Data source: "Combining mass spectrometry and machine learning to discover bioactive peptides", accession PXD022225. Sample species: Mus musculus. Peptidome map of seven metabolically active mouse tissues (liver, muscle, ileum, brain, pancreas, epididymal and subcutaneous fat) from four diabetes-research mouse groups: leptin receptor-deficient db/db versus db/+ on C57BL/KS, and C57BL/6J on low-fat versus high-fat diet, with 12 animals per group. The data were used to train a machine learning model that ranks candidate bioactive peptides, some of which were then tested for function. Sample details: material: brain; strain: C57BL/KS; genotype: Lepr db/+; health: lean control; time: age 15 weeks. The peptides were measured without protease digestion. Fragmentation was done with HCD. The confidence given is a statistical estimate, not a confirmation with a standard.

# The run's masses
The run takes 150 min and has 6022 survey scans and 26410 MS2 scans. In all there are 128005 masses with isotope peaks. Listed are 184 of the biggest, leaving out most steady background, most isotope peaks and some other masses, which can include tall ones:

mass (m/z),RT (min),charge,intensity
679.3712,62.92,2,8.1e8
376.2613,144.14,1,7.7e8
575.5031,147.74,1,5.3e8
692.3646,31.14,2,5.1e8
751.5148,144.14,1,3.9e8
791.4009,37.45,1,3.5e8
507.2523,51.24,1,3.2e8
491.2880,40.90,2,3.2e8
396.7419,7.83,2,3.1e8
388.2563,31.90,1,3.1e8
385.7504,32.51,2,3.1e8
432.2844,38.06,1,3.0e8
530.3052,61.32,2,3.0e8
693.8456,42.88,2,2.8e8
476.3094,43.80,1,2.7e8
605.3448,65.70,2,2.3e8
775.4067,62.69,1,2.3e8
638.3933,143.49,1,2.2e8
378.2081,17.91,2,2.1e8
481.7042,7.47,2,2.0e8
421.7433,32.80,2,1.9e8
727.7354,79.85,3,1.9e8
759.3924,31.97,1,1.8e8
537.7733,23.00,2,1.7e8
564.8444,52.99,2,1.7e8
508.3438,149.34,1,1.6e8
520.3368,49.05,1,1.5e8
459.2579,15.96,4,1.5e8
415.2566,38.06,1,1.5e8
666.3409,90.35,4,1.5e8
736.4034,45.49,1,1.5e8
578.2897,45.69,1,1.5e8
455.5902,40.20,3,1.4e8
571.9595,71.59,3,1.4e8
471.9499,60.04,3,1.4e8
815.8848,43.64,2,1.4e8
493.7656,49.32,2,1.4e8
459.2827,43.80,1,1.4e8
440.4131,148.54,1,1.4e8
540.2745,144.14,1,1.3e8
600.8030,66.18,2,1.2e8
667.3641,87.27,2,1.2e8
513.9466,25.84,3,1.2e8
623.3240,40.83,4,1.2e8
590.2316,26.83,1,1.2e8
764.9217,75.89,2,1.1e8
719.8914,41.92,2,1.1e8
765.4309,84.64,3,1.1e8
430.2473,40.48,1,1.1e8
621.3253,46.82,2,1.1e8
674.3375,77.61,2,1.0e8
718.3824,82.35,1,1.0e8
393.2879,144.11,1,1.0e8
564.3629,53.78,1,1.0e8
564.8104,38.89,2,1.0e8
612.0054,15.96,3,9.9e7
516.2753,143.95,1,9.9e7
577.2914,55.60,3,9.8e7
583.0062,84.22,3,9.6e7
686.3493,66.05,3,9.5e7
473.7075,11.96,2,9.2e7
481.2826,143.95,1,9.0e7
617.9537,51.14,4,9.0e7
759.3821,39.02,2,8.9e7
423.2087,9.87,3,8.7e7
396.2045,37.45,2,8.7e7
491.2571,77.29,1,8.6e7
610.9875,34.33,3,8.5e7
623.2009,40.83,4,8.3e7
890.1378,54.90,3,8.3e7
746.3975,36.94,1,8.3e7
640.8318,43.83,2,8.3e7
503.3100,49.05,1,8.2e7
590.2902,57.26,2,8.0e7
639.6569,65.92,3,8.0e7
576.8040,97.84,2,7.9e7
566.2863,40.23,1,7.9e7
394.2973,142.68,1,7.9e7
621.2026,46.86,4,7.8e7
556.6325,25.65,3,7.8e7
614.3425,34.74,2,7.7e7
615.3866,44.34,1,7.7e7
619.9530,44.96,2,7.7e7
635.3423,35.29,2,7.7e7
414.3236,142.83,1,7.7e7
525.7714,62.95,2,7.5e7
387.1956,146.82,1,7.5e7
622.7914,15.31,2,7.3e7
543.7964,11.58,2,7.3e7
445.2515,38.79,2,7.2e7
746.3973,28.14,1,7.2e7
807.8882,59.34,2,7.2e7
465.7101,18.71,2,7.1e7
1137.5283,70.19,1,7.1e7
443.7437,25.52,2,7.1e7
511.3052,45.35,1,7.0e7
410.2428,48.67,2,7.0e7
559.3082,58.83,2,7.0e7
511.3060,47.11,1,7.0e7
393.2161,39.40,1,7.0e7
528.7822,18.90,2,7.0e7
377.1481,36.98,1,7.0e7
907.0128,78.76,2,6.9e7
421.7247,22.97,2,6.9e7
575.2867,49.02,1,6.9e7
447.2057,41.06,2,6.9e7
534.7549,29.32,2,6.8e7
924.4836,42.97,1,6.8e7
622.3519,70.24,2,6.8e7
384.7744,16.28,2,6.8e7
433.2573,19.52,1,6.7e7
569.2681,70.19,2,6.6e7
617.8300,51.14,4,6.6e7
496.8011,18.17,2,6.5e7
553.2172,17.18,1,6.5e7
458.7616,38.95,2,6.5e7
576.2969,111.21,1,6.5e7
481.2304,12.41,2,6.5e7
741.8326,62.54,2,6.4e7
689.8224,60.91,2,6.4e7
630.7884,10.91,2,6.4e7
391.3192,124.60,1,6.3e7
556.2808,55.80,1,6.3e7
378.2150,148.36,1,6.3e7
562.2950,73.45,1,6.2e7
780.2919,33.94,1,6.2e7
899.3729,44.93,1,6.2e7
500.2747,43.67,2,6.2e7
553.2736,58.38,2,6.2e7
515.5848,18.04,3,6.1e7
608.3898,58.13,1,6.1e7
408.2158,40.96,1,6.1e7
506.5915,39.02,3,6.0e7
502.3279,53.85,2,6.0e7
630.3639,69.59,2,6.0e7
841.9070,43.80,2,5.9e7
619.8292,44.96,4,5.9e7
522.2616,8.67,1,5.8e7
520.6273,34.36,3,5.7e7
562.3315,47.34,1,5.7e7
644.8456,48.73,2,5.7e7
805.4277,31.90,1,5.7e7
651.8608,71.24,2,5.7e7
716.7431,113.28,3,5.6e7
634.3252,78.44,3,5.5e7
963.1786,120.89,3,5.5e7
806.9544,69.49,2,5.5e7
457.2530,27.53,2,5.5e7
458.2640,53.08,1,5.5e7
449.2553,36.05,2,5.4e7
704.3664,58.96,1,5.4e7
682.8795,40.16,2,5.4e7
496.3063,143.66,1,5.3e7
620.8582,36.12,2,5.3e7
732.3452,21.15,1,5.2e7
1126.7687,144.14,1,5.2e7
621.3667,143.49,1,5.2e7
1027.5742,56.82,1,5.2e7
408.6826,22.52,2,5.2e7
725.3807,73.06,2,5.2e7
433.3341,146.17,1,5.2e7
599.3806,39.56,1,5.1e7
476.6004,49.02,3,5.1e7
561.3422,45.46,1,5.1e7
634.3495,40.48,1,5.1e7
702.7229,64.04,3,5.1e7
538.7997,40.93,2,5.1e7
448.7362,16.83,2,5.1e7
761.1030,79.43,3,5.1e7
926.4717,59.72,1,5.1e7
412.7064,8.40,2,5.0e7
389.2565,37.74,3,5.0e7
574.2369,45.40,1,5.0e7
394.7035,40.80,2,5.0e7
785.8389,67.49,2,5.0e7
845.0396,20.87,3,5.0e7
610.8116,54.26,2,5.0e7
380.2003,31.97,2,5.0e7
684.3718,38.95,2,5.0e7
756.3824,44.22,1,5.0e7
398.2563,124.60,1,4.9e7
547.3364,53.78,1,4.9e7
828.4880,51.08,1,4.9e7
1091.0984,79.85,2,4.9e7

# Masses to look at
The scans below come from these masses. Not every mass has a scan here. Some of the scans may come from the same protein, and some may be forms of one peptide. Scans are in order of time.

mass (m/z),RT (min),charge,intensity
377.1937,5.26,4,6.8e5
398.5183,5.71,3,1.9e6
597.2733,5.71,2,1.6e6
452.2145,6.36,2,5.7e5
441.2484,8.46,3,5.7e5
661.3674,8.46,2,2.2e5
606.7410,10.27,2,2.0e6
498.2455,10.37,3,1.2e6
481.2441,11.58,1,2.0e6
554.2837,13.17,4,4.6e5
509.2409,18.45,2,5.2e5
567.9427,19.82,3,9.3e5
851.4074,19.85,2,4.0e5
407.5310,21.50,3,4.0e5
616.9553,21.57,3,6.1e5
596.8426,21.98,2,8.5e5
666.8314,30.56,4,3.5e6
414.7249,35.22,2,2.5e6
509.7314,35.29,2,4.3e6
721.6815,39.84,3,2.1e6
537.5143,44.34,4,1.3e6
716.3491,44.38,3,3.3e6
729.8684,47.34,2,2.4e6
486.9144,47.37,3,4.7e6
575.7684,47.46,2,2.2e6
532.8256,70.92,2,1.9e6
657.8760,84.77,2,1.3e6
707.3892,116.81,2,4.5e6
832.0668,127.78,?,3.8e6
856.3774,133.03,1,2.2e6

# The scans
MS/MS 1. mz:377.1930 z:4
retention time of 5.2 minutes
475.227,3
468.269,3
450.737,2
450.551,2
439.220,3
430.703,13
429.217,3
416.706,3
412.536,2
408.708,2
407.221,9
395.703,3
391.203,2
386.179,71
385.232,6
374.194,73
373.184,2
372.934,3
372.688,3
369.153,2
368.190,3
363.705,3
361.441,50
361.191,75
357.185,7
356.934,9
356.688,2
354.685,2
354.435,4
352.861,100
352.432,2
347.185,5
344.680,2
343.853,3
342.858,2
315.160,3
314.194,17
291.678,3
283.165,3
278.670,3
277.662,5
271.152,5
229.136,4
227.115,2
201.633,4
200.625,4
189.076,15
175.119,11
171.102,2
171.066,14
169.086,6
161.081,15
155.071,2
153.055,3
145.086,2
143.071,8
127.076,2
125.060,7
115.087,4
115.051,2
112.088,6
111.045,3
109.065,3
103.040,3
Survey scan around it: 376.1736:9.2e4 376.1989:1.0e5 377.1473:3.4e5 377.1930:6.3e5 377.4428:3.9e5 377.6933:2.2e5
Top hit: GGRDSRSGSPM[Oxidation]ARR
Probability correct: 99%
From: Myelin basic protein (Mbp, P04370)
Assigned peaks: imm(R-17) = 112.09 | b2 = 115.05 | b3-18^2 = 127.08 | y1 = 175.12 | y3^2 = 201.63 | b3 = 271.15 | y2-17 = 314.19 | b6^2 = 315.16 | prec-64^4 = 361.19 | prec-64^4 13C = 361.44 | y7-64^2 = 363.71 | b4-17 = 369.15 | prec-18^4 = 372.69 | prec-17^4 = 372.93 | prec-17^4 13C = 373.18 | y10^3 = 374.19 | y3-17 = 385.23 | b4 = 386.18 | y7^2 = 395.70 | y8-64^2 = 407.22 | y11^3 = 412.54 | b9^2 = 430.70 | y8^2 = 439.22

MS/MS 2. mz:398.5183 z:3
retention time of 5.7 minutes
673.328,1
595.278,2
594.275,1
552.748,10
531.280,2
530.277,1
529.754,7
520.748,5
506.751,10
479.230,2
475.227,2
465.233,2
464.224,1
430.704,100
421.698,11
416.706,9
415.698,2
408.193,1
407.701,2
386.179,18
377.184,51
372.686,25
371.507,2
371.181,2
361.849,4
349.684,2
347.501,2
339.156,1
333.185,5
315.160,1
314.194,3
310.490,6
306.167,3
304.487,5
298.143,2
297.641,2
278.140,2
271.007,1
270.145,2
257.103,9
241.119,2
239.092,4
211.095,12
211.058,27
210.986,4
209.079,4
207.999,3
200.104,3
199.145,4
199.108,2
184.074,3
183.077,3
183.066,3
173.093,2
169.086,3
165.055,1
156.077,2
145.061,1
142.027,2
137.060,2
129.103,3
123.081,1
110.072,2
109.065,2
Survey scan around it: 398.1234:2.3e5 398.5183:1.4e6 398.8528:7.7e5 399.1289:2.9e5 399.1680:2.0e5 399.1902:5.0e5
Relative to scan 1, this peptide measures about 312.21 Da lighter. Shared peaks include scan 1's b4, b6^2 and b9^2.
Top hit: GGRDSRSGSPM[Oxidation]A
Probability correct: 90%
From: Myelin basic protein (Mbp, P04370)
Assigned peaks: y2-64 = 173.09 | y3-64 = 270.15 | b6^2 = 315.16 | prec-64^3 = 377.18 | b4 = 386.18 | b9-18^2 = 421.70 | b9^2 = 430.70 | b10^2 = 479.23 | b11^2 = 552.75

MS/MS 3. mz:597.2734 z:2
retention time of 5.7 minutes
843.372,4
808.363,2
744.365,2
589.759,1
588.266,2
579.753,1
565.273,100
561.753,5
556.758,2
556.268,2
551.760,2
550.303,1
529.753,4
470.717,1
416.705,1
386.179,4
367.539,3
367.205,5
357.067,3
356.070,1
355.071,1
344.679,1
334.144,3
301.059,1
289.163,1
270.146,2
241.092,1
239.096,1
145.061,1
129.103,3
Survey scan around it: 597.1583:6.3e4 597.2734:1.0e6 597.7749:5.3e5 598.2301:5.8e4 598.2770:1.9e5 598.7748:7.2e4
Top hit: GGRDSRSGSPM[Oxidation]A
Probability correct: 60%
Could also be: none of these, probability 40%
From: Myelin basic protein (Mbp, P04370), if the peptide is right
Assigned peaks: y3-64 = 270.15 | y3 = 334.14 | b4 = 386.18 | b10-17^2 = 470.72 | prec-64^2 = 565.27 | prec-18^2 = 588.27 | y8-64 = 744.37 | y8 = 808.36 | b9-17 = 843.37

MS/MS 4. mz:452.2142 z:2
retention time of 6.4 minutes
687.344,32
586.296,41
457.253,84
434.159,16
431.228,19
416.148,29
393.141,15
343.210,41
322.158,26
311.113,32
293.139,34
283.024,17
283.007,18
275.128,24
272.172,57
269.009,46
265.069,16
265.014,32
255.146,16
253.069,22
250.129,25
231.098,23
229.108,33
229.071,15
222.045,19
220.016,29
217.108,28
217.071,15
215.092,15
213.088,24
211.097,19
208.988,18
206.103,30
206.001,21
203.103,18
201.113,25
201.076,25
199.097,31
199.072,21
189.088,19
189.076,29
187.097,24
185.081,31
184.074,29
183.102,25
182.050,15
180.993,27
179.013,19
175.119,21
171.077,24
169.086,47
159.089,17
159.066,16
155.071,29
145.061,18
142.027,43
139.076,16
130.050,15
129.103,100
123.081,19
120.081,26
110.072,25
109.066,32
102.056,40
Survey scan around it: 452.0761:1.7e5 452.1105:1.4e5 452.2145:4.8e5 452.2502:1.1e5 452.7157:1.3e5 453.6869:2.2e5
Top hit: ESTENAPR
Probability correct: 99%
From: Pro-neuropeptide Y (Npy, P57774)
Assigned peaks: a1 = 102.06 | y1 = 175.12 | a2 = 189.09 | b2-18 = 199.07 | y2-17 = 255.15 | y2 = 272.17 | y3 = 343.21 | y4 = 457.25 | y5 = 586.30 | y6 = 687.34

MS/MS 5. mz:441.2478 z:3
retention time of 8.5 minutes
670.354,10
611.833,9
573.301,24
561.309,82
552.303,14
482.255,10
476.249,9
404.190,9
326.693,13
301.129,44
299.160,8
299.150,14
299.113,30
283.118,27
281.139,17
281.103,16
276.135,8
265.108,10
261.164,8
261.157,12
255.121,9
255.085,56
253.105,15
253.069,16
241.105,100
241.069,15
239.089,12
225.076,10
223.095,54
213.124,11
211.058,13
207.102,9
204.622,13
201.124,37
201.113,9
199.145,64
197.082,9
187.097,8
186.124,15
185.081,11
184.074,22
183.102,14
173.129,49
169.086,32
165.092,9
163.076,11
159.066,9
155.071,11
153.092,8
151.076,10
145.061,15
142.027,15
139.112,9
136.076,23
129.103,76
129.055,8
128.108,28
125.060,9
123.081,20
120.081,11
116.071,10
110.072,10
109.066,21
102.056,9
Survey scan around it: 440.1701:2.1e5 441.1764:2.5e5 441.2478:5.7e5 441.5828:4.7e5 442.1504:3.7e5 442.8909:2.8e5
Top hit: VTPRTPPPSQGKG
Probability correct: 99%
From: Myelin basic protein (Mbp, P04370)
Assigned peaks: a2 = 173.13 | y2-18 = 186.12 | b2 = 201.12 | y3 = 261.16 | b6^2 = 326.69 | y5 = 476.25 | y11-18^2 = 552.30 | y11^2 = 561.31 | y6 = 573.30 | y12^2 = 611.83 | y7 = 670.35

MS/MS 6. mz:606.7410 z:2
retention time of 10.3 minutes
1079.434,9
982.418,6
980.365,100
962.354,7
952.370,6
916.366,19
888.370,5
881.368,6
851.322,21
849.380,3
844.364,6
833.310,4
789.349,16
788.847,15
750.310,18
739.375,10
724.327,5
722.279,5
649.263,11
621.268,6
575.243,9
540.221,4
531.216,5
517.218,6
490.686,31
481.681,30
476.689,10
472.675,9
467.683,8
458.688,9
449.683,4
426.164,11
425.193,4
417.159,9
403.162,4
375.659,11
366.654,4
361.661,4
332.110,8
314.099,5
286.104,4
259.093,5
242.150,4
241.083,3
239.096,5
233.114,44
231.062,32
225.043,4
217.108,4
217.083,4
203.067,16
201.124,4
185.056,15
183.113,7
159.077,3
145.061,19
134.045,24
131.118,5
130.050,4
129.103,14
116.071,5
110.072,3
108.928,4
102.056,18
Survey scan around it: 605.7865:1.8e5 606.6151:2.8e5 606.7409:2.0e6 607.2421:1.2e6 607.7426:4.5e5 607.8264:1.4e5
Top hit: DDTSRM[Oxidation]EEVD
Probability correct: 99%
From: Heat shock protein HSP 90-alpha (Hsp90aa1, P07901)
Assigned peaks: imm(E) = 102.06 | y1 = 134.05 | a2 = 203.07 | internal-DT = 217.08 | b2 = 231.06 | y2 = 233.11 | internal-EE-18 = 241.08 | internal-EE = 259.09 | b3-18 = 314.10 | b3 = 332.11 | b7-18^2 = 417.16 | b7^2 = 426.16 | b8-18^2 = 481.68 | b8^2 = 490.69 | b9-18^2 = 531.22 | b9^2 = 540.22 | b5 = 575.24 | b6 = 722.28 | b7-18 = 833.31 | b7 = 851.32 | y7 = 881.37 | b8-64 = 916.37 | a8 = 952.37 | b8-18 = 962.35 | b8 = 980.37 | y8 = 982.42 | b9 = 1079.43

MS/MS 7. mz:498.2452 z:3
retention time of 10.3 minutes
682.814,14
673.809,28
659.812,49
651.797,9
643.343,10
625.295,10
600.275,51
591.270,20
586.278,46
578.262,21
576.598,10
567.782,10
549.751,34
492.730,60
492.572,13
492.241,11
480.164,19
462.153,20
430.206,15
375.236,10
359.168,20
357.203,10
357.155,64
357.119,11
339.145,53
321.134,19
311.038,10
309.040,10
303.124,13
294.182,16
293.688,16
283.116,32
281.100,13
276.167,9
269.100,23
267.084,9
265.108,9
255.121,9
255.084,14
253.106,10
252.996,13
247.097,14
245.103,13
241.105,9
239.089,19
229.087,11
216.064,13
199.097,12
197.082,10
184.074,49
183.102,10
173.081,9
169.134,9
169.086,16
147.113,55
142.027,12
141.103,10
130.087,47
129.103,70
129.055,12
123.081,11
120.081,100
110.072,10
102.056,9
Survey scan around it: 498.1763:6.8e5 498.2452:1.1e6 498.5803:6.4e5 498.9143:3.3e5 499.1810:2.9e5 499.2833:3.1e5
Top hit: SRDAPGREDNTFK
Probability correct: 99%
From: Myelin basic protein (Mbp, P04370)
Assigned peaks: imm(E) = 102.06 | imm(F) = 120.08 | y1-18 = 129.10 | y1-17 = 130.09 | y1 = 147.11 | y2 = 294.18 | b3 = 359.17 | b4 = 430.21 | prec-18^3 = 492.24 | prec-17^3 = 492.57 | b9^2 = 492.73 | b10^2 = 549.75 | y10^2 = 567.78 | b11-18^2 = 591.27 | b11^2 = 600.28 | y11^2 = 625.30 | b12^2 = 673.81

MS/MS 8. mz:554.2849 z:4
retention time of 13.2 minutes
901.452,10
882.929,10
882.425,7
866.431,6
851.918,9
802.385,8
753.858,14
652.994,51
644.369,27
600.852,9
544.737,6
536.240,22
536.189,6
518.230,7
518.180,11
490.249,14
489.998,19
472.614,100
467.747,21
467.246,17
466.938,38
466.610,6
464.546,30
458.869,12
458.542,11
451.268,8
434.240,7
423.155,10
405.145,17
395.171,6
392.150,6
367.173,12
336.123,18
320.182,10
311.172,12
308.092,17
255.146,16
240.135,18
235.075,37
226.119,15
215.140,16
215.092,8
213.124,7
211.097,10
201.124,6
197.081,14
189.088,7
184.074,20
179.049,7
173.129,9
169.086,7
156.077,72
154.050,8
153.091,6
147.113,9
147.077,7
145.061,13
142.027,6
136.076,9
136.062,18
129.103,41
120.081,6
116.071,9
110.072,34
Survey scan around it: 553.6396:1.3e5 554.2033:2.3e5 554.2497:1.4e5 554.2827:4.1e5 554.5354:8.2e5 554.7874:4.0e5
Top hit: GSLPQKSQHGRTQDENPVVH
Probability correct: 90%
From: Myelin basic protein (Mbp, P04370)
Assigned peaks: imm(H) = 110.07 | b2 = 145.06 | y1 = 156.08 | b3-18 = 240.14 | y2 = 255.15 | internal-NPV = 311.17 | y4 = 451.27 | y17^4 = 490.00 | y17^4 13C = 490.25 | y17^3 = 652.99 | y14^2 = 802.39 | y15^2 = 866.43 | b16^2 = 882.43 | b16^2 13C = 882.93

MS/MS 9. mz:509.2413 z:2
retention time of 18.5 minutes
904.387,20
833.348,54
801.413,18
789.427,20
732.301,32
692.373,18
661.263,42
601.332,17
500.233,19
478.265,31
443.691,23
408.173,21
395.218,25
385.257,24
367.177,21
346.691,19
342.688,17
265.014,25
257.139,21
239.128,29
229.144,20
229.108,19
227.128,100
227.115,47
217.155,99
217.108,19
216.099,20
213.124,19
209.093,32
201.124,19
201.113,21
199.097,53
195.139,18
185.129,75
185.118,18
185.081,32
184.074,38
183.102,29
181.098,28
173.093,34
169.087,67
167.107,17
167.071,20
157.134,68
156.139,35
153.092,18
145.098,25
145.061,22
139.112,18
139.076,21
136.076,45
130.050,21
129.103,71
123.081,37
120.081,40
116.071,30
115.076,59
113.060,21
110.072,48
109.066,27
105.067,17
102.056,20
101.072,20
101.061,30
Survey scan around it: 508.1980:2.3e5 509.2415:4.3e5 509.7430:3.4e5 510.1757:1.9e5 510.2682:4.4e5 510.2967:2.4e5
Top hit: LATASTMDHA
Probability correct: 99%
From: Myelin basic protein (Mbp, P04370)
Assigned peaks: imm(H) = 110.07 | a2 = 157.13 | b2 = 185.13 | y2 = 227.12 | y8-18^2 = 408.17 | y9-18^2 = 443.69 | prec-18^2 = 500.23 | y6 = 661.26 | y7 = 732.30 | y8 = 833.35 | y9 = 904.39

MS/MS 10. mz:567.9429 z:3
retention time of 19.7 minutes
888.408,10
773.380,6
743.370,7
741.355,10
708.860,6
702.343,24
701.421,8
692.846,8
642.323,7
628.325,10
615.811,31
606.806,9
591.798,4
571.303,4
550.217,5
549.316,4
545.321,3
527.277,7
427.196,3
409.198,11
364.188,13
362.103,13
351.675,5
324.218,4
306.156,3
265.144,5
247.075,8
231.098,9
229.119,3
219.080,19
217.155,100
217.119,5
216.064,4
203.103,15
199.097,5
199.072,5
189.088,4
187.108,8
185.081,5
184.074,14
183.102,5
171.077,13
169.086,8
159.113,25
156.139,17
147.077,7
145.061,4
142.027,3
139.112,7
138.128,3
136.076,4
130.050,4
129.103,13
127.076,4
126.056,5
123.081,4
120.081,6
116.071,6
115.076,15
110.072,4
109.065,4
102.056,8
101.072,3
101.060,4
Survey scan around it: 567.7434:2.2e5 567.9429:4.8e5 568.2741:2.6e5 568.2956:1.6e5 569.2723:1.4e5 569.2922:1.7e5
Top hit: ESTENAPRTRLEDPS
Probability correct: 90%
From: Pro-neuropeptide Y (Npy, P57774)
Assigned peaks: a1 = 102.06 | a2 = 189.09 | b2-18 = 199.07 | y2 = 203.10 | y9-17^2 = 527.28 | y10^2 = 571.30 | b11^2 = 628.33 | b12^2 = 692.85 | b13-18^2 = 741.36 | y13^2 = 743.37

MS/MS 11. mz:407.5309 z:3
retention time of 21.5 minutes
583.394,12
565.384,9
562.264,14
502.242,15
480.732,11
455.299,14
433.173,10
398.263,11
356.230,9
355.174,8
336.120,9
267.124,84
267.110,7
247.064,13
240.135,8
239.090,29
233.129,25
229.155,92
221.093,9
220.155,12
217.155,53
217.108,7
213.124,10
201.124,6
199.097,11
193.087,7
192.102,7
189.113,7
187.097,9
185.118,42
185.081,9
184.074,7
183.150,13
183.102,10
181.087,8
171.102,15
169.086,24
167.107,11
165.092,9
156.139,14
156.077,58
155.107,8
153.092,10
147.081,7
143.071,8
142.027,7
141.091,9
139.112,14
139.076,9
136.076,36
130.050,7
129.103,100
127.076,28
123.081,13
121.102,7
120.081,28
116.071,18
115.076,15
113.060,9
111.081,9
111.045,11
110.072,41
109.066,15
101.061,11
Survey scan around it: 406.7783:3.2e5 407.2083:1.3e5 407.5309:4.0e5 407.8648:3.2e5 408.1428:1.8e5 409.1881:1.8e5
Top hit: PYGDASKFAQH
Probability correct: 99%
From: Visinin-like protein 1 (Vsnl1, P62761) (or a close relative)
Assigned peaks: imm(H) = 110.07 | imm(F) = 120.08 | imm(Y) = 136.08 | y1 = 156.08 | a2 = 233.13 | y2-17 = 267.11 | internal-YGD = 336.12 | y3 = 355.17 | b4 = 433.17 | y9^2 = 480.73 | y4 = 502.24 | y10^2 = 562.26

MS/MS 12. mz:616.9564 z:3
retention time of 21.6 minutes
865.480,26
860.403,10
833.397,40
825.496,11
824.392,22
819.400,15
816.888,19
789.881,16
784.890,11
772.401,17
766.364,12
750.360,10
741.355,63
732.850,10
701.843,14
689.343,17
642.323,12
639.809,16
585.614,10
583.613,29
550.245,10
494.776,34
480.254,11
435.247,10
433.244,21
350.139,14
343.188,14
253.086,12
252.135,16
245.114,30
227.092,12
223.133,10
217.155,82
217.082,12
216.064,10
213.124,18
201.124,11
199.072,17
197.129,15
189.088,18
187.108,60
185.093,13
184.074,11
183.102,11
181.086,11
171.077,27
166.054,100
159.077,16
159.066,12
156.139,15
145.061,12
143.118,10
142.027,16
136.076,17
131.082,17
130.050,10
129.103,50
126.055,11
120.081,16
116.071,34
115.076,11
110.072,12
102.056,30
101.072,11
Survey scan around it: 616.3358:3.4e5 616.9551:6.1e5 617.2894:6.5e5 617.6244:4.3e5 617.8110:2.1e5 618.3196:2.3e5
Top hit: ESTENAPRTRLEDPSM[Oxidation]
Probability correct: 90%
From: Pro-neuropeptide Y (Npy, P57774)
Assigned peaks: a1 = 102.06 | y1 = 166.05 | a2 = 189.09 | b2-18 = 199.07 | b2 = 217.08 | y2 = 253.09 | y3 = 350.14 | y12^2 = 701.84 | b13-18^2 = 741.36 | b13^2 = 750.36 | y13^2 = 766.36 | y14-64^2 = 784.89 | b14-18^2 = 789.88 | y14^2 = 816.89 | b15-18^2 = 833.40 | y15^2 = 860.40

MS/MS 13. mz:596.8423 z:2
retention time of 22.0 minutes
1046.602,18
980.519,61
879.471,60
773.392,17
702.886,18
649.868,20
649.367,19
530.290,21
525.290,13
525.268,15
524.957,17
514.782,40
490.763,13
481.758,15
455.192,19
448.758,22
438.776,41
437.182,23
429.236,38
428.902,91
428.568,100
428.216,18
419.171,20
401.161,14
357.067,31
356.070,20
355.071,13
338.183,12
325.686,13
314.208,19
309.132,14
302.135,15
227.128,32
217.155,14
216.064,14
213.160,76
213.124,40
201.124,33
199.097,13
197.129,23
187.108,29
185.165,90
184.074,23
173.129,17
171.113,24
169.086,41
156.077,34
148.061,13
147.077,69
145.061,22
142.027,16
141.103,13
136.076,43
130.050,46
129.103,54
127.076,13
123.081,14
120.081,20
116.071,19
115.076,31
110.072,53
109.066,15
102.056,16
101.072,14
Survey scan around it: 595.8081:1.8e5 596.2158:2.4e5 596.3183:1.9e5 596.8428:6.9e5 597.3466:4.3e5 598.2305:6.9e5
Top hit: IVTPRTPPPSQ
Probability correct: 99%
From: Myelin basic protein (Mbp, P04370)
Assigned peaks: imm(Q) = 101.07 | y1-17 = 130.05 | y1 = 147.08 | a2 = 185.17 | b2 = 213.16 | b3 = 314.21 | y4 = 428.22 | y9-18^2 = 481.76 | y9^2 = 490.76 | y5 = 525.27 | y8 = 879.47 | y9 = 980.52 | b10 = 1046.60

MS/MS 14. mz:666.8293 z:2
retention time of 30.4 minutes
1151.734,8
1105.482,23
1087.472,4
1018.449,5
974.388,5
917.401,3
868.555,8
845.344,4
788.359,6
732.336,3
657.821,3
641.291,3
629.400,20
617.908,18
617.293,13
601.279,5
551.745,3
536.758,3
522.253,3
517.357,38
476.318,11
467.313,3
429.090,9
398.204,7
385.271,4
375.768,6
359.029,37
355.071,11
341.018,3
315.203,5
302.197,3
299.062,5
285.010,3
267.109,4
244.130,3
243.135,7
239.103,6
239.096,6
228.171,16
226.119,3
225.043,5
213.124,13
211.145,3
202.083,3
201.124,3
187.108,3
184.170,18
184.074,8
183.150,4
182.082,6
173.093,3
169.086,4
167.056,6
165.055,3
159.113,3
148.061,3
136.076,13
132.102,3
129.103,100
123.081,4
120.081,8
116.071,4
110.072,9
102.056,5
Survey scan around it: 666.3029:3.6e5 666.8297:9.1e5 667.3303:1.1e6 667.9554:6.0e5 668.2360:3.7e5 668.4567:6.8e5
Top hit: VKSTEFNEHEL
Probability correct: 99%
From: Visinin-like protein 1 (Vsnl1, P62761)
Assigned peaks: imm(E) = 102.06 | imm(H) = 110.07 | imm(F) = 120.08 | y1 = 132.10 | b2-17 = 211.15 | b2 = 228.17 | y2-18 = 243.14 | b3 = 315.20 | y3 = 398.20 | b9^2 = 536.76 | b10^2 = 601.28 | y10^2 = 617.29 | y5 = 641.29 | prec-18^2 = 657.82 | y6 = 788.36 | y7 = 917.40 | y8 = 1018.45 | y9-18 = 1087.47 | y9 = 1105.48

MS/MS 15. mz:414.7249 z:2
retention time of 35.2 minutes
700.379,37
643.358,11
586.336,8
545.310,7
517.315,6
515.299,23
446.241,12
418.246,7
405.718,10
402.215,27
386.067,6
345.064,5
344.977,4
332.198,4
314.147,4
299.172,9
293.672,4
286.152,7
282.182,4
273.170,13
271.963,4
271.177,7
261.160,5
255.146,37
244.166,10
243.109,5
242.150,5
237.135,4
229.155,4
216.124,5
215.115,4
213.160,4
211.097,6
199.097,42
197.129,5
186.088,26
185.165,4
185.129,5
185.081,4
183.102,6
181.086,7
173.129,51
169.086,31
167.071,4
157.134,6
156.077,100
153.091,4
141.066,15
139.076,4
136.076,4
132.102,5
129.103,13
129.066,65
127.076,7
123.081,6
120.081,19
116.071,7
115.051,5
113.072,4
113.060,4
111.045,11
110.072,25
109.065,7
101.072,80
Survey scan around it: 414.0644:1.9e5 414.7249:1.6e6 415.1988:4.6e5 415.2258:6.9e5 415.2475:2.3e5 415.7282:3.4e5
Top hit: GAGGALFVH
Probability correct: 99%
From: NADH dehydrogenase [ubiquinone] flavoprotein 2, mitochondrial (Ndufv2, Q9D6J6)
Assigned peaks: a2 = 101.07 | imm(H) = 110.07 | internal-GG = 115.05 | imm(F) = 120.08 | b2 = 129.07 | y1 = 156.08 | internal-AL-28 = 157.13 | internal-AL = 185.13 | b3 = 186.09 | a4 = 215.12 | y2-18 = 237.14 | internal-GAL = 242.15 | b4 = 243.11 | y2 = 255.15 | internal-LF = 261.16 | a5 = 286.15 | y5^2 = 293.67 | internal-GGAL = 299.17 | b5 = 314.15 | internal-ALF = 332.20 | y3 = 402.22 | prec-18^2 = 405.72 | y4 = 515.30 | y5 = 586.34 | y6 = 643.36 | y7 = 700.38

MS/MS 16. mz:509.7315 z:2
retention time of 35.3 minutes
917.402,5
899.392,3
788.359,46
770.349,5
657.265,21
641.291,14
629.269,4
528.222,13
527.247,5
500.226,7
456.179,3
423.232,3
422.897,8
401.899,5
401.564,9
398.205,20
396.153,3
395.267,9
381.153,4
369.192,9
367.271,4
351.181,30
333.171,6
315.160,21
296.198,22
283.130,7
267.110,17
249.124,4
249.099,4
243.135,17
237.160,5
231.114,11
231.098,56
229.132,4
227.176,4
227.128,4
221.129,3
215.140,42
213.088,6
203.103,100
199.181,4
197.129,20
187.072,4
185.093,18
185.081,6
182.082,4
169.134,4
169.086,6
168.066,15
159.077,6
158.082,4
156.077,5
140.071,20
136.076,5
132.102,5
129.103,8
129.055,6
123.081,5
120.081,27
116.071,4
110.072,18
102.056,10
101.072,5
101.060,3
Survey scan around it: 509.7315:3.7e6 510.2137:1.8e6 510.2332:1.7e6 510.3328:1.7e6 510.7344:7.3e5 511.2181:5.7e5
Relative to scan 14, the neutral mass is about 314.20 Da lighter. Shared peaks include scan 14's y1, y3, y5, y6 and y7.
Top hit: TEFNEHEL
Probability correct: 99%
From: Visinin-like protein 1 (Vsnl1, P62761)
Assigned peaks: imm(E) = 102.06 | imm(H) = 110.07 | imm(F) = 120.08 | y1 = 132.10 | a2 = 203.10 | b2-18 = 213.09 | b2 = 231.10 | y2-18 = 243.14 | internal-EH-18 = 249.10 | internal-EH = 267.11 | internal-NEH = 381.15 | internal-EHE = 396.15 | y3 = 398.21 | y4 = 527.25 | internal-FNEH = 528.22 | y5 = 641.29 | y6-18 = 770.35 | y6 = 788.36 | y7-18 = 899.39 | y7 = 917.40

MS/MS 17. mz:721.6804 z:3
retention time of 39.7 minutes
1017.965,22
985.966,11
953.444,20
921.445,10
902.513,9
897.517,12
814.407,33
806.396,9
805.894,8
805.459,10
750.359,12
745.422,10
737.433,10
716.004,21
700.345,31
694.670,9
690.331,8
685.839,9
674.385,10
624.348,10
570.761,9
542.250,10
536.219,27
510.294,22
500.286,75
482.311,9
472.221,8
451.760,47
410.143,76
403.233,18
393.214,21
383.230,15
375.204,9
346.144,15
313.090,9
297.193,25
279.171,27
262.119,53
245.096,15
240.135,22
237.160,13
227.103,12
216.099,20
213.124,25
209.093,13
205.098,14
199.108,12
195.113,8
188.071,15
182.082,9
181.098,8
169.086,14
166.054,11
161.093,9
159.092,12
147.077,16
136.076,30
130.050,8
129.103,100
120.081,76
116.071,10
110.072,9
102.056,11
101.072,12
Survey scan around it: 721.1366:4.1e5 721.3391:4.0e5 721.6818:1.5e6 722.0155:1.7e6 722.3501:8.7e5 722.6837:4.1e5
Top hit: KESTENAPRTRLEDPSM[Oxidation]W
Probability correct: 60%
Could also be: none of these, probability 40%
From: Pro-neuropeptide Y (Npy, P57774), if the peptide is right
Assigned peaks: imm(E) = 102.06 | imm(W) = 159.09 | y1 = 205.10 | b2-18 = 240.14 | y4-64 = 472.22 | y4 = 536.22 | prec-64^3 = 700.35 | prec-17^3 = 716.00 | b14-17^2 = 805.89 | b14-17^2 13C = 806.40 | b14^2 = 814.41 | y16-64^2 = 921.45 | y16^2 = 953.44 | y17-64^2 = 985.97 | y17^2 = 1017.97

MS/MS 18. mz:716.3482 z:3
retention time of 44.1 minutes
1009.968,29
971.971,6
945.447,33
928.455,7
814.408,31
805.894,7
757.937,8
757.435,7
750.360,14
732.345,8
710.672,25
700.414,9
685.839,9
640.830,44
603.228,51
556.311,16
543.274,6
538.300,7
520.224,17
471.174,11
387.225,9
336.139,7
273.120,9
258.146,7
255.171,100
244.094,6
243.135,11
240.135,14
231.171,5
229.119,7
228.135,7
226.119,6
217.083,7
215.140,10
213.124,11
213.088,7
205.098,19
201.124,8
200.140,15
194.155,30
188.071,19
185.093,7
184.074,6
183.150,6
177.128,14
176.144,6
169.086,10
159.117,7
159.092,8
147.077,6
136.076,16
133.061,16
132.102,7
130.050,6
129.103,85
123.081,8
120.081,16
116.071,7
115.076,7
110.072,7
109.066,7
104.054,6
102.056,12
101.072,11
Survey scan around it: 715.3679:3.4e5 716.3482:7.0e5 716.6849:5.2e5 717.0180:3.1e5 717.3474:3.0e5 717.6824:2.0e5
Top hit: KESTENAPRTRLEDPSMW
Probability correct: 90%
From: Pro-neuropeptide Y (Npy, P57774)
Assigned peaks: imm(E) = 102.06 | imm(M) = 104.05 | imm(W) = 159.09 | y1 = 205.10 | b2-18 = 240.14 | b2 = 258.15 | y2 = 336.14 | y4 = 520.22 | y11-17^2 = 685.84 | prec-17^3 = 710.67 | b14-17^2 = 805.89 | b14^2 = 814.41 | y16^2 = 945.45 | b17^2 = 971.97 | y17^2 = 1009.97

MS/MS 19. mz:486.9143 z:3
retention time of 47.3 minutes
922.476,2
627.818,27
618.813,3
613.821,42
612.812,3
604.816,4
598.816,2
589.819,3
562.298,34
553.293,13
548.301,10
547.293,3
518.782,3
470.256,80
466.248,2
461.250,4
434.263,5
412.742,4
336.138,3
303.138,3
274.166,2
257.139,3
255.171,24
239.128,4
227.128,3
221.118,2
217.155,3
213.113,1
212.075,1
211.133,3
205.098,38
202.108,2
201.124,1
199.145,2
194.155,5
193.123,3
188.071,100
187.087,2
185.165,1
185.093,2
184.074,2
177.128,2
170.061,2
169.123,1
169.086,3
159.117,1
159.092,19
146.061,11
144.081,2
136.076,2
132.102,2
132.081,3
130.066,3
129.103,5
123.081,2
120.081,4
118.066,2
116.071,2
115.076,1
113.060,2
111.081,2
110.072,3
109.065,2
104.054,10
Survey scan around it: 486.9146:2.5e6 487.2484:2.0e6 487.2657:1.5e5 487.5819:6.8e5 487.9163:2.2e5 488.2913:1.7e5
Relative to scan 18, the neutral mass is about 688.30 Da lighter. The peaks in common include scan 18's y1 and y2. Shifted by that mass, divided by the ion's charge: that scan's b14^2 to 470.26 (b8^2 here), b17^2 to 627.82 (b11^2 here).
Top hit: APRTRLEDPSMW
Probability correct: 90%
From: Pro-neuropeptide Y (Npy, P57774)
Assigned peaks: imm(M) = 104.05 | imm(W) = 159.09 | internal-PS = 185.09 | y1-18 = 187.09 | y1 = 205.10 | y2 = 336.14 | b7^2 = 412.74 | b8-18^2 = 461.25 | b8^2 = 470.26 | b9^2 = 518.78 | b10-18^2 = 553.29 | b10^2 = 562.30 | b11-18^2 = 618.81 | b11^2 = 627.82 | b8-17 = 922.48

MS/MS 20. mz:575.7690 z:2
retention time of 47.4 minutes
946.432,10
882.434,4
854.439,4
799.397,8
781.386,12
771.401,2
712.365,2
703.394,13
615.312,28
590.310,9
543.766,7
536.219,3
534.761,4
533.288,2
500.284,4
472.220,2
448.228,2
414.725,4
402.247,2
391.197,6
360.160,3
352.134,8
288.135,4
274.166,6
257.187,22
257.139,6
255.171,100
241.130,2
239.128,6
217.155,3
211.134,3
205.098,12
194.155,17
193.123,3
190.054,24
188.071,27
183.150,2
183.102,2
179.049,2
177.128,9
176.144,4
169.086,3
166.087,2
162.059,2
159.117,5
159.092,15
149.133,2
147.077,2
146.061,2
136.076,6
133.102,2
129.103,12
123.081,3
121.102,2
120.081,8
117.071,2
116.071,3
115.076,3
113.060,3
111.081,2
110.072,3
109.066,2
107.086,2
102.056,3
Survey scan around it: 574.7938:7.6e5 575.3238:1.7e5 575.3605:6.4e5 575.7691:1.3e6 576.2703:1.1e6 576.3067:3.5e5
Top hit: TRLEDPSM[Oxidation]W
Probability correct: 99%
From: Pro-neuropeptide Y (Npy, P57774)
Assigned peaks: imm(E) = 102.06 | imm(W) = 159.09 | y1 = 205.10 | b2-17 = 241.13 | y2-64 = 288.14 | y2 = 352.13 | b7-18^2 = 391.20 | y4-64 = 472.22 | b4 = 500.28 | y4 = 536.22 | prec-64^2 = 543.77 | b5 = 615.31 | b6 = 712.37 | a7 = 771.40 | b7-18 = 781.39 | b7 = 799.40 | b8-64 = 882.43 | b8 = 946.43

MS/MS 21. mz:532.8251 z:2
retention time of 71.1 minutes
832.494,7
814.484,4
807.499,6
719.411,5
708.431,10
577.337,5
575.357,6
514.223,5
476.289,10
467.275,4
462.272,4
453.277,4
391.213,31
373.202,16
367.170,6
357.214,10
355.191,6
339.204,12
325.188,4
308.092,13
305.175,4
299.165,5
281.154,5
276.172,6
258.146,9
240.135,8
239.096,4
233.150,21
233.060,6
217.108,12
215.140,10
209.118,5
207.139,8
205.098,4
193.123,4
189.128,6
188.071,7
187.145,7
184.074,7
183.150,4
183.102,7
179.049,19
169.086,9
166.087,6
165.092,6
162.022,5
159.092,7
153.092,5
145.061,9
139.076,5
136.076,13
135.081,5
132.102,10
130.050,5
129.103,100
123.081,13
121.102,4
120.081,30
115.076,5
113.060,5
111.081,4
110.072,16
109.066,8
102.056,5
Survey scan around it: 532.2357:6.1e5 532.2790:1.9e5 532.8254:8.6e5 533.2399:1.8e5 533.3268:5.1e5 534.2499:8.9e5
Top hit: [Acetyl]-SKVSFKITL
Probability correct: 99%
From: Ubiquitin-fold modifier 1 (Ufm1, P61961)
Assigned peaks: a1 = 102.06 | imm(F) = 120.08 | b1 = 130.05 | y1 = 132.10 | y2-18 = 215.14 | y2 = 233.15 | b2-18 = 240.14 | b2 = 258.15 | b3-18 = 339.20 | b3 = 357.21 | internal-KVSF = 462.27 | b8^2 = 467.28 | internal-SFKI = 476.29 | y6 = 708.43 | b6 = 719.41 | y7 = 807.50 | b7-18 = 814.48 | b7 = 832.49

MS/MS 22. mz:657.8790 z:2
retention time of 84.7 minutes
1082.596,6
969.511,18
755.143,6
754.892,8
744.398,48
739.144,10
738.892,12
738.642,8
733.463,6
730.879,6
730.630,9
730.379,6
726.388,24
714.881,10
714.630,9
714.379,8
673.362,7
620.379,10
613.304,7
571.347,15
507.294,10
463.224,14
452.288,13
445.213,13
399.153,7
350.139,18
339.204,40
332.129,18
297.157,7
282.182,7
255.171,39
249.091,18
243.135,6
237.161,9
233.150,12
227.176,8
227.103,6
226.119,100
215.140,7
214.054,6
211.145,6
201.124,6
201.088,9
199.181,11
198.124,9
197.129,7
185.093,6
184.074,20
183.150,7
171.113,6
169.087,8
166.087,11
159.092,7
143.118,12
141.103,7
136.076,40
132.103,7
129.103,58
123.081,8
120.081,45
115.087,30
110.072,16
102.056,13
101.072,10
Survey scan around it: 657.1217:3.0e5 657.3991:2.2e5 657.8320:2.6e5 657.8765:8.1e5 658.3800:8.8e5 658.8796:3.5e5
Top hit: TM[Oxidation]TLPLAPQLIT
Probability correct: 90%
From: NADH-ubiquinone oxidoreductase chain 2 (mt-Nd2, P03893)
Assigned peaks: imm(Q) = 101.07 | y1-18 = 102.06 | b2-64 = 185.09 | y2-18 = 215.14 | y2 = 233.15 | b2 = 249.09 | internal-PLA = 282.18 | internal-APQ = 297.16 | b3-18 = 332.13 | internal-PQL = 339.20 | b3 = 350.14 | b4-18 = 445.21 | internal-PQLI = 452.29 | b4 = 463.22 | internal-PLAPQ = 507.29 | y5 = 571.35 | internal-PLAPQL = 620.38 | b6 = 673.36 | b7-18 = 726.39 | b7 = 744.40 | b9 = 969.51 | b10 = 1082.60

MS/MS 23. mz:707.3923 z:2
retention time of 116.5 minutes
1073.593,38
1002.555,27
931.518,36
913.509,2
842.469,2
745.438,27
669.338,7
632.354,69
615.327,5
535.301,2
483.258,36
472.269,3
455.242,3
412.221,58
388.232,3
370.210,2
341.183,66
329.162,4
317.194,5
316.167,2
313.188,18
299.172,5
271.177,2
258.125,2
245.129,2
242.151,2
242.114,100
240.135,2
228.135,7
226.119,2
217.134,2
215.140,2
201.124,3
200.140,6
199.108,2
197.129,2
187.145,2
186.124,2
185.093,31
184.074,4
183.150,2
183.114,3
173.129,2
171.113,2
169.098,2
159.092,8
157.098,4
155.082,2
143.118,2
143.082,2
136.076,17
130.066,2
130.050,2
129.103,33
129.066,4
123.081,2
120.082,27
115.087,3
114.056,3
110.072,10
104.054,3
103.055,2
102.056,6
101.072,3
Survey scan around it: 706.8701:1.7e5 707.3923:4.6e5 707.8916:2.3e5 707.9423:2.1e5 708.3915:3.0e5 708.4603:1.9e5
Top hit: [Acetyl]-AAGVAAWLPFARAA
Probability correct: 99%
From: A-type voltage-gated potassium channel KCND2 (Kcnd2, Q9Z0V2) (or a close relative)
Assigned peaks: internal-AG-28 = 101.07 | b1 = 114.06 | imm(F) = 120.08 | internal-AG = 129.07 | y2-18 = 143.08 | internal-VA-28 = 143.12 | a2 = 157.10 | imm(W) = 159.09 | internal-VA = 171.11 | b2 = 185.09 | internal-PF-28 = 217.13 | internal-AGV = 228.14 | b3 = 242.11 | internal-VAA = 242.15 | internal-PF = 245.13 | internal-AW = 258.13 | internal-AGVA = 299.17 | a4 = 313.19 | internal-PFA = 316.17 | y3 = 317.19 | internal-AAW = 329.16 | b4 = 341.18 | y4 = 388.23 | b5 = 412.22 | internal-PFAR = 472.27 | b6 = 483.26 | y5 = 535.30 | y6-17 = 615.33 | y6 = 632.35 | b7 = 669.34 | y7 = 745.44 | y8 = 931.52 | y9 = 1002.56 | y10 = 1073.59

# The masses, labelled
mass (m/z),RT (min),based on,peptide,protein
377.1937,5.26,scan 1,GGRDSRSGSPM[Oxidation]ARR,Mbp
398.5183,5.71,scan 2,GGRDSRSGSPM[Oxidation]A,Mbp
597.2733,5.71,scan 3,GGRDSRSGSPM[Oxidation]A (uncertain),"Mbp, if the peptide is right"
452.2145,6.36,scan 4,ESTENAPR,Npy
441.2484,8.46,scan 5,VTPRTPPPSQGKG,Mbp
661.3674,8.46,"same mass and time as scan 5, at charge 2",VTPRTPPPSQGKG,Mbp
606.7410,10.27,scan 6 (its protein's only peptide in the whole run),DDTSRM[Oxidation]EEVD,Hsp90aa1 (rests on one peptide)
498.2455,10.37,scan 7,SRDAPGREDNTFK,Mbp
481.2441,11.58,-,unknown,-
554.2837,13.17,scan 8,GSLPQKSQHGRTQDENPVVH,Mbp
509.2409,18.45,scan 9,LATASTMDHA,Mbp
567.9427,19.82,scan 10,ESTENAPRTRLEDPS,Npy
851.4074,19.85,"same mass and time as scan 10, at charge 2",ESTENAPRTRLEDPS,Npy
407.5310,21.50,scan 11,PYGDASKFAQH,Vsnl1 (or a close relative)
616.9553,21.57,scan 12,ESTENAPRTRLEDPSM[Oxidation],Npy
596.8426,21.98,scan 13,IVTPRTPPPSQ,Mbp
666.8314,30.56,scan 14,VKSTEFNEHEL,Vsnl1
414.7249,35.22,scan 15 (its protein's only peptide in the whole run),GAGGALFVH,Ndufv2 (rests on one peptide)
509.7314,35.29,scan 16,TEFNEHEL,Vsnl1
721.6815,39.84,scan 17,KESTENAPRTRLEDPSM[Oxidation]W (uncertain),"Npy, if the peptide is right"
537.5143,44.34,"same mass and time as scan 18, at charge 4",KESTENAPRTRLEDPSMW,Npy
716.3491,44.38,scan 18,KESTENAPRTRLEDPSMW,Npy
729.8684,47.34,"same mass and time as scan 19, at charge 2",APRTRLEDPSMW,Npy
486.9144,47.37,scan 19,APRTRLEDPSMW,Npy
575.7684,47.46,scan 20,TRLEDPSM[Oxidation]W,Npy
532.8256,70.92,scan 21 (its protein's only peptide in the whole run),[Acetyl]-SKVSFKITL,Ufm1 (rests on one peptide)
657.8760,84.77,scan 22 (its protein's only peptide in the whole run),TM[Oxidation]TLPLAPQLIT,mt-Nd2 (rests on one peptide)
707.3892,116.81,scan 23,[Acetyl]-AAGVAAWLPFARAA,Kcnd2 (or a close relative)
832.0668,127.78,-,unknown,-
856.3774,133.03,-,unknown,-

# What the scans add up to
- Scans 1, 2, 5, 7, 8, 9 and 13: 7 peptides of Myelin basic protein (Mbp, P04370). These scans cover residues 96-108, 147-156, 200-219 and 224-250 of its 250 residues. Scan 3 may belong here too.
- Scans 4, 10, 12, 18, 19 and 20: 6 peptides of Pro-neuropeptide Y (Npy, P57774). These scans cover residues 80-97 of its 97 residues. Scan 17 may belong here too.
- Scans 11, 14 and 16: 3 peptides of Visinin-like protein 1 (Vsnl1, P62761). These scans cover residues 17-27 and 57-67 of its 191 residues. 1 of the peptides could also come from a close relative.